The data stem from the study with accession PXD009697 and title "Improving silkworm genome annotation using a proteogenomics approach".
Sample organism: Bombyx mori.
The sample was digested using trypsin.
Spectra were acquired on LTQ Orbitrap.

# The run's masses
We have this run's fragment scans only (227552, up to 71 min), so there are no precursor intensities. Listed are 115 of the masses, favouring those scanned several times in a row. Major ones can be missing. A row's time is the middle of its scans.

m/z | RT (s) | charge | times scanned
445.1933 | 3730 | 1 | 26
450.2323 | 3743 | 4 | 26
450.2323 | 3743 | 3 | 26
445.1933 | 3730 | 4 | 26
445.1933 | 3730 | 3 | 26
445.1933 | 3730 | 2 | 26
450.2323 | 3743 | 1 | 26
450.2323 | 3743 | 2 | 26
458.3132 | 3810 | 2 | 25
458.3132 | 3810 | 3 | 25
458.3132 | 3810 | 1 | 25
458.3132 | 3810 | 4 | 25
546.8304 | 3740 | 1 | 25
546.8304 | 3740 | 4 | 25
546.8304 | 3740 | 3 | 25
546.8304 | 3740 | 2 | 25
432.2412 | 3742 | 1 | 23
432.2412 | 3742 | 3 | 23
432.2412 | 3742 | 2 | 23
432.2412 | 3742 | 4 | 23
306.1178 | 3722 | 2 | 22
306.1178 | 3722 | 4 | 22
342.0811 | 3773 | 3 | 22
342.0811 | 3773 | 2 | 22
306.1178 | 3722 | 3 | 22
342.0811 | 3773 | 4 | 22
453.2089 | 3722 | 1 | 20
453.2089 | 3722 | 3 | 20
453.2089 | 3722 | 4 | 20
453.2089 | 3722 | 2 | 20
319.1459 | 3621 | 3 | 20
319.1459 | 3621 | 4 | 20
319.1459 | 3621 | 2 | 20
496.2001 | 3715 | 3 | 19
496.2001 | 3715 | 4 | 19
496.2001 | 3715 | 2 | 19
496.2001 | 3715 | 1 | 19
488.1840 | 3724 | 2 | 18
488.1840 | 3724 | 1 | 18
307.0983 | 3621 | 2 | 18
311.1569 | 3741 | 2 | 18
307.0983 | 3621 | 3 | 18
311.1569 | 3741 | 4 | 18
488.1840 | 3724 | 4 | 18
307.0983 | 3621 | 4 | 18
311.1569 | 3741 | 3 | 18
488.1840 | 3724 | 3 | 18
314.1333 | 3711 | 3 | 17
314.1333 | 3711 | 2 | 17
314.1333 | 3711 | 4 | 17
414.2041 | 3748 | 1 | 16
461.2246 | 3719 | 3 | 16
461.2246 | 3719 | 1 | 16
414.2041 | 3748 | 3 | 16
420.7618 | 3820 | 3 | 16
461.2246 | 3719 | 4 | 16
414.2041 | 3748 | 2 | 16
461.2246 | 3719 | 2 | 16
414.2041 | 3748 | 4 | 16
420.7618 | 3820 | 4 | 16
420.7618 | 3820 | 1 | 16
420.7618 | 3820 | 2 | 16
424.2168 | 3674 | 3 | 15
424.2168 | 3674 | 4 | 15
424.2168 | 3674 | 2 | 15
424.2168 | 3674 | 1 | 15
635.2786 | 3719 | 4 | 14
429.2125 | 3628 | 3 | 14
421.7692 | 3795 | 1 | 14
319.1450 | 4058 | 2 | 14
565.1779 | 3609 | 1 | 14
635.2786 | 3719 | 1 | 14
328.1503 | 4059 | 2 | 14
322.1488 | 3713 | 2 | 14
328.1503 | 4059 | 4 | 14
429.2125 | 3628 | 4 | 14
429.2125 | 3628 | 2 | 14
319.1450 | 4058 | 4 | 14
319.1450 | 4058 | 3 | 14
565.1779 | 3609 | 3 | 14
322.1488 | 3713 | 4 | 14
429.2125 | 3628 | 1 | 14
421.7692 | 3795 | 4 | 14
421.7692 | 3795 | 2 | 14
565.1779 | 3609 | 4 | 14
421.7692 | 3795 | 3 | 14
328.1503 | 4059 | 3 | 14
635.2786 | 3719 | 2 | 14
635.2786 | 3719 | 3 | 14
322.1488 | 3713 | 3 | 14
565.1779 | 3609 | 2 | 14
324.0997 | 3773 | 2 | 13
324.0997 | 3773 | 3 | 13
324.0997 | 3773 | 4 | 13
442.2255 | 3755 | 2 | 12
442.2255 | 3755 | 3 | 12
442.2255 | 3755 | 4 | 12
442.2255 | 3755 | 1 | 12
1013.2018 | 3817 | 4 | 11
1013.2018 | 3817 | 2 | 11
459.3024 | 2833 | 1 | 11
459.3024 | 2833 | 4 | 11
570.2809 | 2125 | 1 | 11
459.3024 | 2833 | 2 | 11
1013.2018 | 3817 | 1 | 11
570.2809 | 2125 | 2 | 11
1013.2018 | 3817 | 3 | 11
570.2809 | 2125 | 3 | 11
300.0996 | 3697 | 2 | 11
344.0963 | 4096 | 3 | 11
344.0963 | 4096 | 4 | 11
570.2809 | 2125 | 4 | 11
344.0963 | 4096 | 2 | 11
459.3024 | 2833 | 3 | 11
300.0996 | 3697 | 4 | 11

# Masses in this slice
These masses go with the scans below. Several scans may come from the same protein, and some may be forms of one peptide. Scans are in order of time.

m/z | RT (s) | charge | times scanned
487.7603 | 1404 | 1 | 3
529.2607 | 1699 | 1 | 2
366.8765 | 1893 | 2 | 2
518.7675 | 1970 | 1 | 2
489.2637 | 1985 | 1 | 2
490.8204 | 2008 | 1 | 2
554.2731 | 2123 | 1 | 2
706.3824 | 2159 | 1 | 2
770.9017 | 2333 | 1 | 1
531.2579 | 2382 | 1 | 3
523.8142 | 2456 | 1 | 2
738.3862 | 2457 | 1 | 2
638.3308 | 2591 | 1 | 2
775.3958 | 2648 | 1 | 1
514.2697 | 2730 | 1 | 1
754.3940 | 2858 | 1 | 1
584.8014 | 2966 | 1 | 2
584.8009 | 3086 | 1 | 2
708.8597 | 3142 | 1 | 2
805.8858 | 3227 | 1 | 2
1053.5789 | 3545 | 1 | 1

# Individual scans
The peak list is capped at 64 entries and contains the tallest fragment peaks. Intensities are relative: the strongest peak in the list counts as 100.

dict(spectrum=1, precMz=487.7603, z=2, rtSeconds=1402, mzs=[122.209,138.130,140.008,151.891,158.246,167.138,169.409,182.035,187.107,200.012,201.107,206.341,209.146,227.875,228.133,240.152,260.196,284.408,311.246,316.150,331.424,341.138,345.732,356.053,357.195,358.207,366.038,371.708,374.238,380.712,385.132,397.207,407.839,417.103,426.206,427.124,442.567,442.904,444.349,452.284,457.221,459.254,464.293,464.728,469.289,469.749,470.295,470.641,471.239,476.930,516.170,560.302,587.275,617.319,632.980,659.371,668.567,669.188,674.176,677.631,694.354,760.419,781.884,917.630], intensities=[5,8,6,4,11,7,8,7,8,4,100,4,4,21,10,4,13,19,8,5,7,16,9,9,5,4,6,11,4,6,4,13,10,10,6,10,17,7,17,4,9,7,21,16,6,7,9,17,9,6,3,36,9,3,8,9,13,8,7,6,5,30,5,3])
Match: N[+0.9840]VTVTTPGGK
ID confidence: confident
What each peak is: 560.302 = y_6 | 760.419 = y_8 | 397.207 = b_4-H2O | 371.708 = y_8-H2O++ | 659.371 = y_7 | 187.107 = a_2 | 459.254 = y_5 | 380.712 = y_8++ | 316.150 = b_3 | 358.207 = y_4

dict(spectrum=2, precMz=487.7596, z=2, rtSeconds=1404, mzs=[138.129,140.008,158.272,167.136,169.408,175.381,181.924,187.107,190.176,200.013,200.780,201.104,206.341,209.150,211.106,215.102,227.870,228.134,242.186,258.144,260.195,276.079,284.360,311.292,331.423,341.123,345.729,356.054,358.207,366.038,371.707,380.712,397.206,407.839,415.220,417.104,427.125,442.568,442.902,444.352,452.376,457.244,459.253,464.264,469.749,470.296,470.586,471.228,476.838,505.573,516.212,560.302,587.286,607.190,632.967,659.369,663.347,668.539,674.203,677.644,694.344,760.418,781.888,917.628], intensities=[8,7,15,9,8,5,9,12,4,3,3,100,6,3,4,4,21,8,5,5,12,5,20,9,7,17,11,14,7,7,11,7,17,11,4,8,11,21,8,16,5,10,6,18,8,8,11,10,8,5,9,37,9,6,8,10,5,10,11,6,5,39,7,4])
The same precursor as scan 1 and at about the same time. Shared peaks include that scan's y_4, y_5, y_6, y_7, y_8 and y_8++.
Match: N[+0.9840]VTVTTPGGK
ID confidence: confident
What each peak is: 760.418 = y_8 | 560.302 = y_6 | 397.206 = b_4-H2O | 187.107 = a_2 | 371.707 = y_8-H2O++ | 659.369 = y_7 | 358.207 = y_4 | 380.712 = y_8++ | 459.253 = y_5 | 215.102 = b_2 | 415.220 = b_4

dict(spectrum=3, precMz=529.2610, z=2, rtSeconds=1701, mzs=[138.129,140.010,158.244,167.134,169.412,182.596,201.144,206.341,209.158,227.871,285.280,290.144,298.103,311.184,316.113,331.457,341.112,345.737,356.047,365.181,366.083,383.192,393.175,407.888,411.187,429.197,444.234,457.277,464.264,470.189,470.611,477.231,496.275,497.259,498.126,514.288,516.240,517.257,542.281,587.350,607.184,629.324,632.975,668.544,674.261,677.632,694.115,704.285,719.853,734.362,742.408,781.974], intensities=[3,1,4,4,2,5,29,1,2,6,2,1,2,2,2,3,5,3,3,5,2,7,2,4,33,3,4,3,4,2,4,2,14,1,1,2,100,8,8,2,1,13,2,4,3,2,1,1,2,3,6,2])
Match: EGELLPEDR
ID confidence: fairly confident
What each peak is: 516.240 = y_4 | 411.187 = b_4-H2O | 629.324 = y_5 | 542.281 = b_5 | 742.408 = y_6 | 429.197 = b_4 | 316.113 = b_3 | 298.103 = b_3-H2O | 514.288 = a_5 | 290.144 = y_2

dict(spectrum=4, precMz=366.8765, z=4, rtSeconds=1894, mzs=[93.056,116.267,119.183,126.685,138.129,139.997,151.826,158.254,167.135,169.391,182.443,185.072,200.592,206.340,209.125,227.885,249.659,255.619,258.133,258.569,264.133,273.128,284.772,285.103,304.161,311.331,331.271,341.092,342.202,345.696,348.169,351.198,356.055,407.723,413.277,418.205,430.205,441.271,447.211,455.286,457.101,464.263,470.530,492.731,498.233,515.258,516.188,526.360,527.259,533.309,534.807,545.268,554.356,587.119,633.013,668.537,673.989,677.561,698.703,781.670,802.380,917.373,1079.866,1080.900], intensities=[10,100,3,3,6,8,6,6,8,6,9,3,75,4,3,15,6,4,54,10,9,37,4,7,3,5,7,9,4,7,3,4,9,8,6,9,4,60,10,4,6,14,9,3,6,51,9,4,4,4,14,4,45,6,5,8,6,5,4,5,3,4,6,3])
Match: unknown

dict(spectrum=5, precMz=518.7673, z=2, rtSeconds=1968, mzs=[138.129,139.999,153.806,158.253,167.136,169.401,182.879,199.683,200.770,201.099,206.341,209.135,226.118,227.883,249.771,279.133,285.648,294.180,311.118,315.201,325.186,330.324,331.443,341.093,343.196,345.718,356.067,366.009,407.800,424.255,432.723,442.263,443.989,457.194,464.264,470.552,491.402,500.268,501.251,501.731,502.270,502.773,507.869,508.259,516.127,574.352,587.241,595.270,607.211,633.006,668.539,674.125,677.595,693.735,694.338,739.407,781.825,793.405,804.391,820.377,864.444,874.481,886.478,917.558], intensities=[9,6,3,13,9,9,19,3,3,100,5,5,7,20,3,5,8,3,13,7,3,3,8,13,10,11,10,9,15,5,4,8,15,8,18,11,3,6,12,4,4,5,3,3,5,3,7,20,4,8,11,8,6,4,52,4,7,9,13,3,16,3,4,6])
Match: ATAVVN[+0.9840]GEFK
ID confidence: fairly confident
What each peak is: 694.338 = y_6 | 595.270 = y_5 | 864.444 = y_8 | 343.196 = b_4 | 793.405 = y_7 | 442.263 = b_5 | 226.118 = b_3-H2O | 315.201 = a_4 | 424.255 = b_5-H2O | 432.723 = y_8++ | 294.180 = y_2 | 325.186 = b_4-H2O

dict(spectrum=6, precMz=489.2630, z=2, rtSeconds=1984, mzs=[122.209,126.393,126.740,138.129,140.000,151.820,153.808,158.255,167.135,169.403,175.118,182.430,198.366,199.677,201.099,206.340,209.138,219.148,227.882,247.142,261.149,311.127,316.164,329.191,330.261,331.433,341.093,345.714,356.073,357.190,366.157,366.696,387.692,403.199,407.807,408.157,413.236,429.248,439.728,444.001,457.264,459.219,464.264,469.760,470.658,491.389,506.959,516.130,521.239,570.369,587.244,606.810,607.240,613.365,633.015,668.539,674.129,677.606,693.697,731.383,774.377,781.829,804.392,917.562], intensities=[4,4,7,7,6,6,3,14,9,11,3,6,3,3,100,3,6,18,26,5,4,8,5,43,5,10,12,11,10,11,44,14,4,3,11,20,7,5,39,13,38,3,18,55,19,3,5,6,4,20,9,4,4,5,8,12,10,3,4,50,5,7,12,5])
Match: VFC[+58.0055]LKPGR
ID confidence: fairly confident
What each peak is: 731.383 = y_6 | 329.191 = y_3 | 439.728 = y_7++ | 570.369 = y_5 | 408.157 = b_3 | 219.148 = a_2 | 316.164 = b_5-H2O++ | 247.142 = b_2 | 521.239 = b_4 | 175.118 = y_1 | 403.199 = int(C[+58.0055]LK)

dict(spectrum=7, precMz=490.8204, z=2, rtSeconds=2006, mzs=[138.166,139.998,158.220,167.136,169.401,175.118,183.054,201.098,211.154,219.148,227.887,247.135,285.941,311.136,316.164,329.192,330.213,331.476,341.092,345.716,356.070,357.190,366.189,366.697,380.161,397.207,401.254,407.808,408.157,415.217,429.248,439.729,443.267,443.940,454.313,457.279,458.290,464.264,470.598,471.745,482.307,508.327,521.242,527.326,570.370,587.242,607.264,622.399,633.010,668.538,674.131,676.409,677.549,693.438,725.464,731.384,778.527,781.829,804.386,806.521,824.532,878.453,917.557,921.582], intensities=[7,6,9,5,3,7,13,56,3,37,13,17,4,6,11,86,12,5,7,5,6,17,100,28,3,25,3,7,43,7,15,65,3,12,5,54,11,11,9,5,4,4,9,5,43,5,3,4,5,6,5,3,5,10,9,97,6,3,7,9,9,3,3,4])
Match: RVVVPAALR
ID confidence: fairly confident
What each peak is: 219.148 = b_4-NH3++ | 693.438 = b_7 | 824.532 = y_8 | 725.464 = y_7 | 806.521 = b_8 | 175.118 = y_1 | 778.527 = a_8 | 454.313 = b_4 | 527.326 = y_5 | 622.399 = b_6 | 482.307 = precursor-NH3++ | 676.409 = b_7-NH3

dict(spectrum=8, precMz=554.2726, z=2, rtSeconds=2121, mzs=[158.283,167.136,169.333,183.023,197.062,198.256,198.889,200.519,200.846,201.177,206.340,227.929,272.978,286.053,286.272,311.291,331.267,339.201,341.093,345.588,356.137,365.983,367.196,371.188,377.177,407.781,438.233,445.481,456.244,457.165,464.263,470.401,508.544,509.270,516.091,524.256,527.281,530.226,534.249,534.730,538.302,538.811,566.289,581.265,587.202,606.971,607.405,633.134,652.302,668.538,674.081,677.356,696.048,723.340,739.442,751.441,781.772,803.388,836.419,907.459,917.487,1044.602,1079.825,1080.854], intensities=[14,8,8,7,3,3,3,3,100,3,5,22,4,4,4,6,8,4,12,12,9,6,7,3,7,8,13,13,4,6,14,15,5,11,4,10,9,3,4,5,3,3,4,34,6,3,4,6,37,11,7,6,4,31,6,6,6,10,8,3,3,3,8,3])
Match: EAALAAGFSDR
ID confidence: confident
What each peak is: 652.302 = y_6 | 581.265 = y_5 | 723.340 = y_7 | 438.233 = b_5-H2O | 509.270 = b_6-H2O | 527.281 = b_6 | 836.419 = y_8 | 377.177 = y_3 | 367.196 = b_4-H2O | 456.244 = b_5 | 566.289 = b_7-H2O | 907.459 = y_9

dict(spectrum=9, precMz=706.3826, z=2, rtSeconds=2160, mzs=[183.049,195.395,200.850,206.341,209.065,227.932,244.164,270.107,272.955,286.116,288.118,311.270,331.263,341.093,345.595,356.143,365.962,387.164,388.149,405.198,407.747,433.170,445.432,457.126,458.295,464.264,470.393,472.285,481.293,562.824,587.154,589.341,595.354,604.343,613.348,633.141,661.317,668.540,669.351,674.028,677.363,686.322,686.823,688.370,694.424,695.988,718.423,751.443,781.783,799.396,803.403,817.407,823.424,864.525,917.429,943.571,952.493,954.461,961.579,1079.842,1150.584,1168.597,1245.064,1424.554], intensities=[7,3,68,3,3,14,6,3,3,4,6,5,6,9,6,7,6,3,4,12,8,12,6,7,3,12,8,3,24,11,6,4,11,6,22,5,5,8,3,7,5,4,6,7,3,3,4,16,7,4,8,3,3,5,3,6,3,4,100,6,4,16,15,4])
Match: ADTYPIGVHTLPK
ID confidence: confident
What each peak is: 961.579 = y_9 | 481.293 = y_9++ | 613.348 = y_11++ | 751.443 = y_7 | 1168.597 = b_11 | 433.170 = b_4-H2O | 562.824 = y_10++ | 595.354 = y_5 | 943.571 = y_9-H2O | 288.118 = b_3 | 244.164 = y_2 | 604.343 = y_11-H2O++ | 864.525 = y_8 | 661.317 = b_6 | 1150.584 = b_11-H2O | 954.461 = b_9 | 799.396 = b_8-H2O | 270.107 = b_3-H2O | 458.295 = y_4 | 472.285 = y_9-H2O++ | 694.424 = y_6 | 817.407 = b_8

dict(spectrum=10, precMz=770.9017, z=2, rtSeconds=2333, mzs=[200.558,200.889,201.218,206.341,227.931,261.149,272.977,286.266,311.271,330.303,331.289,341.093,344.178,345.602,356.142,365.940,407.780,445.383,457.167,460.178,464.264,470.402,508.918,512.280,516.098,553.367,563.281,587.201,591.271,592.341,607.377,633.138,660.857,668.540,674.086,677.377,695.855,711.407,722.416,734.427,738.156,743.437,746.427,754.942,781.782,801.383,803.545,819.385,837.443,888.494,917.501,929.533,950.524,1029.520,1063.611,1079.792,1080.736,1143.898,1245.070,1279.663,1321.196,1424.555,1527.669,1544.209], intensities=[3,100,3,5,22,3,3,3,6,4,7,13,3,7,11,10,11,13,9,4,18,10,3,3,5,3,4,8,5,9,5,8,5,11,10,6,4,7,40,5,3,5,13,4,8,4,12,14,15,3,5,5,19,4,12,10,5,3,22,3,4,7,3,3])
Match: YGAGEILDPLHIDK
ID confidence: confident
What each peak is: 722.416 = y_6 | 950.524 = y_8 | 837.443 = y_7 | 819.385 = b_8 | 1063.611 = y_9 | 591.271 = b_6 | 660.857 = y_12++ | 1029.520 = b_10 | 460.178 = b_5-H2O | 563.281 = a_6 | 512.280 = y_4 | 1279.663 = b_12

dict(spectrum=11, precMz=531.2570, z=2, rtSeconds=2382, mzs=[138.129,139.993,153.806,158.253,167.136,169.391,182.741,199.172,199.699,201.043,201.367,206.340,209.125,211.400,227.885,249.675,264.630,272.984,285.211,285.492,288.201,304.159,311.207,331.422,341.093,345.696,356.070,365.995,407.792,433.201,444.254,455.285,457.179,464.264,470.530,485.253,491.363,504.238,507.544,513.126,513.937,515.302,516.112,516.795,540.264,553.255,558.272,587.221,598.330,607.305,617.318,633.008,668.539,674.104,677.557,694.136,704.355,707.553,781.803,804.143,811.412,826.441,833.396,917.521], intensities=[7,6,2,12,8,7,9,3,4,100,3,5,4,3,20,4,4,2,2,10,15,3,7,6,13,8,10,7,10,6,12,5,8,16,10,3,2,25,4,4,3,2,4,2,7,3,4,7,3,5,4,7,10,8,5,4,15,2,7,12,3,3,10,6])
Match: N[+0.9840]LQ[+0.9840]SIAEER
ID confidence: fairly confident
What each peak is: 504.238 = y_4 | 704.355 = y_6 | 833.396 = y_7 | 540.264 = b_5-H2O | 433.201 = y_3 | 558.272 = b_5 | 617.318 = y_5 | 304.159 = y_2

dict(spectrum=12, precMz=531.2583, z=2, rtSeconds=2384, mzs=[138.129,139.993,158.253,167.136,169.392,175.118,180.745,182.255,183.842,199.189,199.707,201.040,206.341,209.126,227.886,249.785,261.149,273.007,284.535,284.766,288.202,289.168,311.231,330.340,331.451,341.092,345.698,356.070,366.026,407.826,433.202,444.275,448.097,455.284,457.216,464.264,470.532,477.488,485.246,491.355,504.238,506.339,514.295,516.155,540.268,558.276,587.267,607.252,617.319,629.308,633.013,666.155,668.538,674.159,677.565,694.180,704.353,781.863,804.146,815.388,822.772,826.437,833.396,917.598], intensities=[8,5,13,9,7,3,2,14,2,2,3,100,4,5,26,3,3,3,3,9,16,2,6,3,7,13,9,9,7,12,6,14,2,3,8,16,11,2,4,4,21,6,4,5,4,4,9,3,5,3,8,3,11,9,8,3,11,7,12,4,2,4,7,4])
Same precursor as scan 11 and at about the same time. The peaks in common include scan 11's b_5, y_3, y_4, y_5, y_6 and y_7.
Match: N[+0.9840]LQ[+0.9840]SIAEER
ID confidence: fairly confident
What each peak is: 504.238 = y_4 | 704.353 = y_6 | 833.396 = y_7 | 433.202 = y_3 | 617.319 = y_5 | 540.268 = b_5-H2O | 558.276 = b_5 | 815.388 = y_7-H2O | 629.308 = b_6 | 175.118 = y_1

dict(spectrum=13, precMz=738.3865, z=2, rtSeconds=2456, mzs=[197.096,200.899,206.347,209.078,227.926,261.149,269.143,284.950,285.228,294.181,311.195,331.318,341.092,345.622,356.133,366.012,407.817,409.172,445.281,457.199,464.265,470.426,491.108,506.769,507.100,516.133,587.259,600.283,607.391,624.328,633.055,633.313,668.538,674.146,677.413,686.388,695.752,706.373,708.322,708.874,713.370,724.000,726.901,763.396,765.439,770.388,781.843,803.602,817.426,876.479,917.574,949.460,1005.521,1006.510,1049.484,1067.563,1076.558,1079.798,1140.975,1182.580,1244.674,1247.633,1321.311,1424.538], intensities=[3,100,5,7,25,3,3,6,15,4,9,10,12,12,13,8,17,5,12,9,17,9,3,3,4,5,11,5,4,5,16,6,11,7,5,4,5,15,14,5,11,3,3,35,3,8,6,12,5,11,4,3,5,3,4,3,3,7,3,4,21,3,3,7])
Match: VELEEIGPSIDFK
ID confidence: confident
What each peak is: 763.396 = y_7 | 706.373 = y_6 | 876.479 = y_8 | 713.370 = b_6 | 770.388 = b_7 | 600.283 = b_5 | 624.328 = y_11++ | 1005.521 = y_9 | 1182.580 = b_11 | 294.181 = y_2 | 1247.633 = y_11 | 1067.563 = b_10

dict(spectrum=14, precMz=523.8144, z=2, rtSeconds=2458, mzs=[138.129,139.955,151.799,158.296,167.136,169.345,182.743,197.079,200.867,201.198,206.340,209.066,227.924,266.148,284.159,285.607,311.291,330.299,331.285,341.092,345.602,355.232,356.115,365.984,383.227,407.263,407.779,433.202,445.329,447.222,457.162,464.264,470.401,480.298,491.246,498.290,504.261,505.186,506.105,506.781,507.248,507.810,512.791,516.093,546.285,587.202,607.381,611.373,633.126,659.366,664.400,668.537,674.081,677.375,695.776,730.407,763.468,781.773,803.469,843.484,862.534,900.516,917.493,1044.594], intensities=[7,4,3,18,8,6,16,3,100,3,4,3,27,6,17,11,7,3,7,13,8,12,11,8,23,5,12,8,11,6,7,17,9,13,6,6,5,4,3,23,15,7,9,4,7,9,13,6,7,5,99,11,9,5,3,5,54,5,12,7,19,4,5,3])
Match: SPVVGVTFIK
ID confidence: confident
What each peak is: 664.400 = y_6 | 763.468 = y_7 | 383.227 = b_4 | 862.534 = y_8 | 284.159 = b_3 | 480.298 = y_9++ | 607.381 = y_5 | 355.232 = a_4 | 266.148 = b_3-H2O | 407.263 = y_3 | 900.516 = b_9

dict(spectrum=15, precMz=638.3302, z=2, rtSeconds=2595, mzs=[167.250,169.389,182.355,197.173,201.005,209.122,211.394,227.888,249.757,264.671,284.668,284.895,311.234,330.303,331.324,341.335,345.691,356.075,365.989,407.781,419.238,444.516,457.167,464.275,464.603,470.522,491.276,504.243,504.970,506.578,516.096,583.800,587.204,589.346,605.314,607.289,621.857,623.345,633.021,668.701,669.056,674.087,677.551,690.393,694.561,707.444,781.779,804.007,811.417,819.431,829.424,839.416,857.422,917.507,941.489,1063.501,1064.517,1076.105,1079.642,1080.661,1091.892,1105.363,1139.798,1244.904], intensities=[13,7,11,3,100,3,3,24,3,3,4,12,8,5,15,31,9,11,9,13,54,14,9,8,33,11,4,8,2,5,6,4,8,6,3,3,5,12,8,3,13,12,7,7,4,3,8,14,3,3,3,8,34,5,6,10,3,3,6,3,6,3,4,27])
Match: VLDEETGIPFR
ID confidence: confident
What each peak is: 419.238 = y_3 | 857.422 = b_8 | 1063.501 = y_9 | 839.416 = b_8-H2O | 690.393 = y_6 | 589.346 = y_5 | 819.431 = y_7 | 829.424 = a_8

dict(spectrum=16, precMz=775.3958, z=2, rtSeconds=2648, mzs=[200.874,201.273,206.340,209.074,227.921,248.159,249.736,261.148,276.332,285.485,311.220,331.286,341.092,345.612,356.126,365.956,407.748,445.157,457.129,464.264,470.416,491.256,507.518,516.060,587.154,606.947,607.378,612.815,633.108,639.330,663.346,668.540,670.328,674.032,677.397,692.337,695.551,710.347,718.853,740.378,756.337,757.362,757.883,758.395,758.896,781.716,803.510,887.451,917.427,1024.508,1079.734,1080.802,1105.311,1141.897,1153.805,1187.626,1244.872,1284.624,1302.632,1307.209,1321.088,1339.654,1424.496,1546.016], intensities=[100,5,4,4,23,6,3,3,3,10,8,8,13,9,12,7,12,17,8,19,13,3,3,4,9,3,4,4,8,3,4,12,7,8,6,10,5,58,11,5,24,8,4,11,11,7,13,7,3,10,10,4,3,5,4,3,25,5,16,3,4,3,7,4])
Match: LPDSLHFTYLDTK
ID confidence: confident
What each peak is: 710.347 = y_12-NH3++ | 1302.632 = b_11 | 718.853 = y_12++ | 1024.508 = y_8 | 887.451 = y_7 | 670.328 = y_11++ | 248.159 = y_2 | 740.378 = y_6 | 1284.624 = b_11-H2O | 612.815 = y_10++ | 663.346 = b_6 | 639.330 = y_5 | 1339.654 = y_11

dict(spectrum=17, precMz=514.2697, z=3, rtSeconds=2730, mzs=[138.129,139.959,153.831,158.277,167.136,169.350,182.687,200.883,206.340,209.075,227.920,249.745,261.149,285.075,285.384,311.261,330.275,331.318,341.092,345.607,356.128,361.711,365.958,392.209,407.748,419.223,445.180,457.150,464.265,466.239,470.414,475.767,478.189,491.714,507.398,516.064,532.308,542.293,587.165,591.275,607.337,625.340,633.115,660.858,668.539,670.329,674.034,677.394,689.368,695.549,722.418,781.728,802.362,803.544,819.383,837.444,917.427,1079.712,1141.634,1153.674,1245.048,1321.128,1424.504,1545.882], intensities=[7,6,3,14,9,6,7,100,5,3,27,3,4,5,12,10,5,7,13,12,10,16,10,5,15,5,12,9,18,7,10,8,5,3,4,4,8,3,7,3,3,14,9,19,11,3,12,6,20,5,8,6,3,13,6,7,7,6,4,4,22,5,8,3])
Same neutral mass as scan 10, at another charge, but 7 min later. Recurring here: scan 10's b_6, b_8, y_6, y_7 and y_12++.
Match: YGAGEILDPLHIDK
ID confidence: confident
What each peak is: 689.368 = y_13++ | 660.858 = y_12++ | 361.711 = y_6++ | 625.340 = y_11++ | 722.418 = y_6 | 532.308 = y_9++ | 475.767 = y_8++ | 837.444 = y_7 | 819.383 = b_8 | 419.223 = y_7++ | 478.189 = b_5 | 591.275 = b_6

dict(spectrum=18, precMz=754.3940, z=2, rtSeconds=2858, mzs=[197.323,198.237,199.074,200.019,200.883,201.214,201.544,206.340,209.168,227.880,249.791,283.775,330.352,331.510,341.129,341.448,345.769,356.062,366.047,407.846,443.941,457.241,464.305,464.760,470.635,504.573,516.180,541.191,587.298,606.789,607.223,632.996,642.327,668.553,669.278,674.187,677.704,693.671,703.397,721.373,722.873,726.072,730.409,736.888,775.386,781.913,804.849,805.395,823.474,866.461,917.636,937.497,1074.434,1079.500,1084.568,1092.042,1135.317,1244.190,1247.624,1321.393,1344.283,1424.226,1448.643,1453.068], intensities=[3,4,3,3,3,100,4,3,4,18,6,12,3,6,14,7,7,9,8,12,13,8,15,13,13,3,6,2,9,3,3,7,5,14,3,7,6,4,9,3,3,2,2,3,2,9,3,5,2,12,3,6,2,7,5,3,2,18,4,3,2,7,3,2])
Match: FLYFAYGSN[+0.9840]LLAK
ID confidence: tentative
What each peak is: 866.461 = y_8 | 703.397 = y_7 | 937.497 = y_9 | 1084.568 = y_10 | 642.327 = b_5 | 805.395 = b_6 | 1247.624 = y_11

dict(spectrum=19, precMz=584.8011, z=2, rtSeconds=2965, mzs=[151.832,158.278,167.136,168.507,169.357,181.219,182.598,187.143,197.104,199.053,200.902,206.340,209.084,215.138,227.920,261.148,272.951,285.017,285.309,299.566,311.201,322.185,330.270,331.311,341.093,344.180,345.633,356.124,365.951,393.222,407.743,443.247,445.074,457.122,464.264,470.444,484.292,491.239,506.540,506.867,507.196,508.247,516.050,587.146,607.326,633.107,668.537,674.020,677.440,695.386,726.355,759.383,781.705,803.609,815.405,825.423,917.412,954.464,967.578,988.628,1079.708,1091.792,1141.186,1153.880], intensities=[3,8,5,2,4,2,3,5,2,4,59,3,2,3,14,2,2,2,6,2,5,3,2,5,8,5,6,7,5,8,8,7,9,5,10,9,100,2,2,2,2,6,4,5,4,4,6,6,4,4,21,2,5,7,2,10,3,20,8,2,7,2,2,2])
Match: TLQ[+0.9840]VFADAFR
ID confidence: confident
What each peak is: 726.355 = y_6 | 954.464 = y_8 | 825.423 = y_7 | 393.222 = y_3 | 443.247 = b_4 | 508.247 = y_4 | 187.143 = a_2 | 344.180 = b_3 | 322.185 = y_2 | 215.138 = b_2

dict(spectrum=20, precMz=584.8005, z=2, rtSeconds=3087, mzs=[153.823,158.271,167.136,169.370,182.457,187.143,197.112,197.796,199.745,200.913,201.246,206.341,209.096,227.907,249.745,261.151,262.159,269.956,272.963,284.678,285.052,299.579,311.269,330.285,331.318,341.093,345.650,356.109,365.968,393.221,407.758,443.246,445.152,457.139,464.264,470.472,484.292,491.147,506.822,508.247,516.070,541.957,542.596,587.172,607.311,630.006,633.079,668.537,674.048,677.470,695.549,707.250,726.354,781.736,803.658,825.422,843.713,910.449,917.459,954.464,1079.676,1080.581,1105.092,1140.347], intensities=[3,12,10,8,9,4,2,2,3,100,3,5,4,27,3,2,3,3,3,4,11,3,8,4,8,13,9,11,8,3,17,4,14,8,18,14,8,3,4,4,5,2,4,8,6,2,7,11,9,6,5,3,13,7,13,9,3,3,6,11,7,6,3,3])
The same precursor as scan 19, but 2 min later. Shared peaks include scan 19's b_4, y_3, y_4, y_6, y_7 and y_8.
Match: TLQ[+0.9840]VFADAFR
ID confidence: leaning
What each peak is: 726.354 = y_6 | 954.464 = y_8 | 825.422 = y_7 | 443.246 = b_4 | 508.247 = y_4 | 187.143 = a_2 | 393.221 = y_3

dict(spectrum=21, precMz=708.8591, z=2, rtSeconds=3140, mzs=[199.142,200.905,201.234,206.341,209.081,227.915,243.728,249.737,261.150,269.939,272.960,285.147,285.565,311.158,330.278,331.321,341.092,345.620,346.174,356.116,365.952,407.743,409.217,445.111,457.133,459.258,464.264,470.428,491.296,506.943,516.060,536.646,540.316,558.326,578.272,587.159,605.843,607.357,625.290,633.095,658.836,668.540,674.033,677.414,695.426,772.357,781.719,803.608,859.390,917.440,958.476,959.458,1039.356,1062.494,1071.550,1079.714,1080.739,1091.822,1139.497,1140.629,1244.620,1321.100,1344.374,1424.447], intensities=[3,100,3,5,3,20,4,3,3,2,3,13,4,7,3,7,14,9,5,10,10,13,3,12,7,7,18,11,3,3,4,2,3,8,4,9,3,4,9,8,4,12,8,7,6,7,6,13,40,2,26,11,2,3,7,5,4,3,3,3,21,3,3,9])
Match: TPFLVSFTDYAR
ID confidence: confident
What each peak is: 859.390 = y_7 | 625.290 = y_5 | 558.326 = b_5 | 1071.550 = y_9 | 772.357 = y_6 | 459.258 = b_4 | 346.174 = b_3 | 409.217 = y_3 | 540.316 = b_5-H2O

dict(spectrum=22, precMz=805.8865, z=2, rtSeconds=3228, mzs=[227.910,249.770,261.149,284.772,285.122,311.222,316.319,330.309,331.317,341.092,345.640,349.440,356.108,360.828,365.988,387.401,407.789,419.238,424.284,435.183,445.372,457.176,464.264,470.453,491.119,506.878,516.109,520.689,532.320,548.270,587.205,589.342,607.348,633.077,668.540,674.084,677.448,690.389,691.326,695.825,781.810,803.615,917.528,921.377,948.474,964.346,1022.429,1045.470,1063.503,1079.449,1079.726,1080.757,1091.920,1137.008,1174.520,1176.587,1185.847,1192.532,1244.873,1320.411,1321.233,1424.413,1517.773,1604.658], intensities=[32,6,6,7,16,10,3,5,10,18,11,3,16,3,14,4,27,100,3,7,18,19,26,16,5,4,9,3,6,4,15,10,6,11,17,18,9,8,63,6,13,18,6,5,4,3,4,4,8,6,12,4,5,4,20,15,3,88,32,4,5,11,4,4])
Compared with scan 15, this peptide measures about 335.11 Da heavier. The peaks in common include scan 15's y_3, y_5, y_6 and y_9. Shifted by that mass: that scan's b_8 to 1192.532 (b_11 here).
Match: DYGVLDEETGIPFR
ID confidence: confident
What each peak is: 419.238 = y_3 | 1192.532 = b_11 | 1174.520 = b_11-H2O | 1176.587 = y_10 | 589.342 = y_5 | 1063.503 = y_9 | 690.389 = y_6 | 435.183 = b_4 | 1079.449 = b_10 | 532.320 = y_4 | 921.377 = b_8 | 948.474 = y_8 | 548.270 = b_5 | 1022.429 = b_9

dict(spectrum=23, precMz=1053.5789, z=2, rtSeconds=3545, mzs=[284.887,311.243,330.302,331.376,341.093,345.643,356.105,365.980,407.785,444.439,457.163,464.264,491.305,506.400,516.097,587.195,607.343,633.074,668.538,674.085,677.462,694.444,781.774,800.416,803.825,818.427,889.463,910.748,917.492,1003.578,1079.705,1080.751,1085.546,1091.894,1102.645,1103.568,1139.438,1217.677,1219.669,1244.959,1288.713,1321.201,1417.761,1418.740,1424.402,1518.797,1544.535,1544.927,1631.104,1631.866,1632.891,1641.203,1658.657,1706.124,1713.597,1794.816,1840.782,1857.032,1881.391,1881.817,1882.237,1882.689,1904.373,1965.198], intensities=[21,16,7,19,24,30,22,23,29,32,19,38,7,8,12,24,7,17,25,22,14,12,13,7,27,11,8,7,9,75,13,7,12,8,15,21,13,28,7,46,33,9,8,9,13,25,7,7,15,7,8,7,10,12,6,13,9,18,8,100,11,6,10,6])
Match: FDLVITEADVPLLYALADK
ID confidence: fairly confident
What each peak is: 1003.578 = y_9 | 1288.713 = y_12 | 1217.677 = y_11 | 1518.797 = y_14 | 1103.568 = b_10 | 1102.645 = y_10 | 1085.546 = b_10-H2O | 818.427 = b_7 | 1417.761 = y_13 | 889.463 = b_8 | 1631.866 = y_15 | 800.416 = b_7-H2O

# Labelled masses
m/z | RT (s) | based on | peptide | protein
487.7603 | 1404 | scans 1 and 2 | N[+0.9840]VTVTTPGGK | gamma-glutamylcyclotransferase (A0A8R2LUS9)
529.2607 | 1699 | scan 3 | EGELLPEDR | gamma-glutamylcyclotransferase (A0A8R2LUS9)
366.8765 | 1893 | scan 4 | unassigned | -
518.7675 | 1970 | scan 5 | ATAVVN[+0.9840]GEFK | thioredoxin-dependent peroxiredoxin (A0A8R2G729)
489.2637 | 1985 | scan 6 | VFC[+58.0055]LKPGR | RpL13A
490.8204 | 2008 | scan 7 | RVVVPAALR | RpL13A
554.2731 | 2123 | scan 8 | EAALAAGFSDR | acetyl-CoA C-acyltransferase (A0A8R2R375)
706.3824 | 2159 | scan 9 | ADTYPIGVHTLPK | Adenosylhomocysteinase (Q1HPU7)
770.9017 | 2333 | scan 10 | YGAGEILDPLHIDK | UGT2
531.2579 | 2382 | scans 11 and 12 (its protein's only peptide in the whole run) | N[+0.9840]LQ[+0.9840]SIAEER | RpL15 (rests on one peptide)
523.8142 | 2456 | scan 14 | SPVVGVTFIK | UGT2
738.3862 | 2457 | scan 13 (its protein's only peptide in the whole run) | VELEEIGPSIDFK | Ribosome production factor 2 homolog (A0A8R1WGM3) (rests on one peptide)
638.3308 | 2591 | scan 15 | VLDEETGIPFR | thioredoxin-dependent peroxiredoxin (A0A8R2G729)
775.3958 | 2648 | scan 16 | LPDSLHFTYLDTK | Dolichyl-diphosphooligosaccharide--protein glycosyltransferase subunit 1 (A0A8R1WP08)
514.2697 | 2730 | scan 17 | YGAGEILDPLHIDK | UGT2
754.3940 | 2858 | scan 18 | FLYFAYGSN[+0.9840]LLAK (uncertain) | gamma-glutamylcyclotransferase (A0A8R2LUS9), if the peptide is right
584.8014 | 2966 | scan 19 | TLQ[+0.9840]VFADAFR | UGT2
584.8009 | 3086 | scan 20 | TLQ[+0.9840]VFADAFR (uncertain) | UGT2, if the peptide is right
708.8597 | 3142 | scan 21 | TPFLVSFTDYAR | acetyl-CoA C-acyltransferase (A0A8R2R375)
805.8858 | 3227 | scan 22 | DYGVLDEETGIPFR | thioredoxin-dependent peroxiredoxin (A0A8R2G729)
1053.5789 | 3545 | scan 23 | FDLVITEADVPLLYALADK | UGT2

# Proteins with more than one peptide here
- Scans 1, 2 and 3: 2 peptides of gamma-glutamylcyclotransferase (A0A8R2LUS9). These scans cover residues 119-128 and 146-154 of its 732 residues. Scan 18 may belong here too.
- Scans 5, 15 and 22: 3 peptides of thioredoxin-dependent peroxiredoxin (692638, A0A8R2G729). These scans cover residues 66-75 and 163-176 of its 247 residues.
- Scans 6 and 7: 2 peptides of Large ribosomal subunit protein uL13 (RpL13A, Q5UAS5). These scans cover residues 119-135 of its 204 residues.
- Scans 8 and 21: 2 peptides of acetyl-CoA C-acyltransferase (A0A8R2R375). These scans cover residues 56-67 and 112-122 of its 473 residues.
- Scans 10, 14, 17, 19 and 23: 4 peptides of UDP-glucuronosyltransferase (UGT2, B5AU20). These scans cover residues 132-150, 307-316, 396-409 and 465-474 of its 525 residues. Scan 20 may belong here too.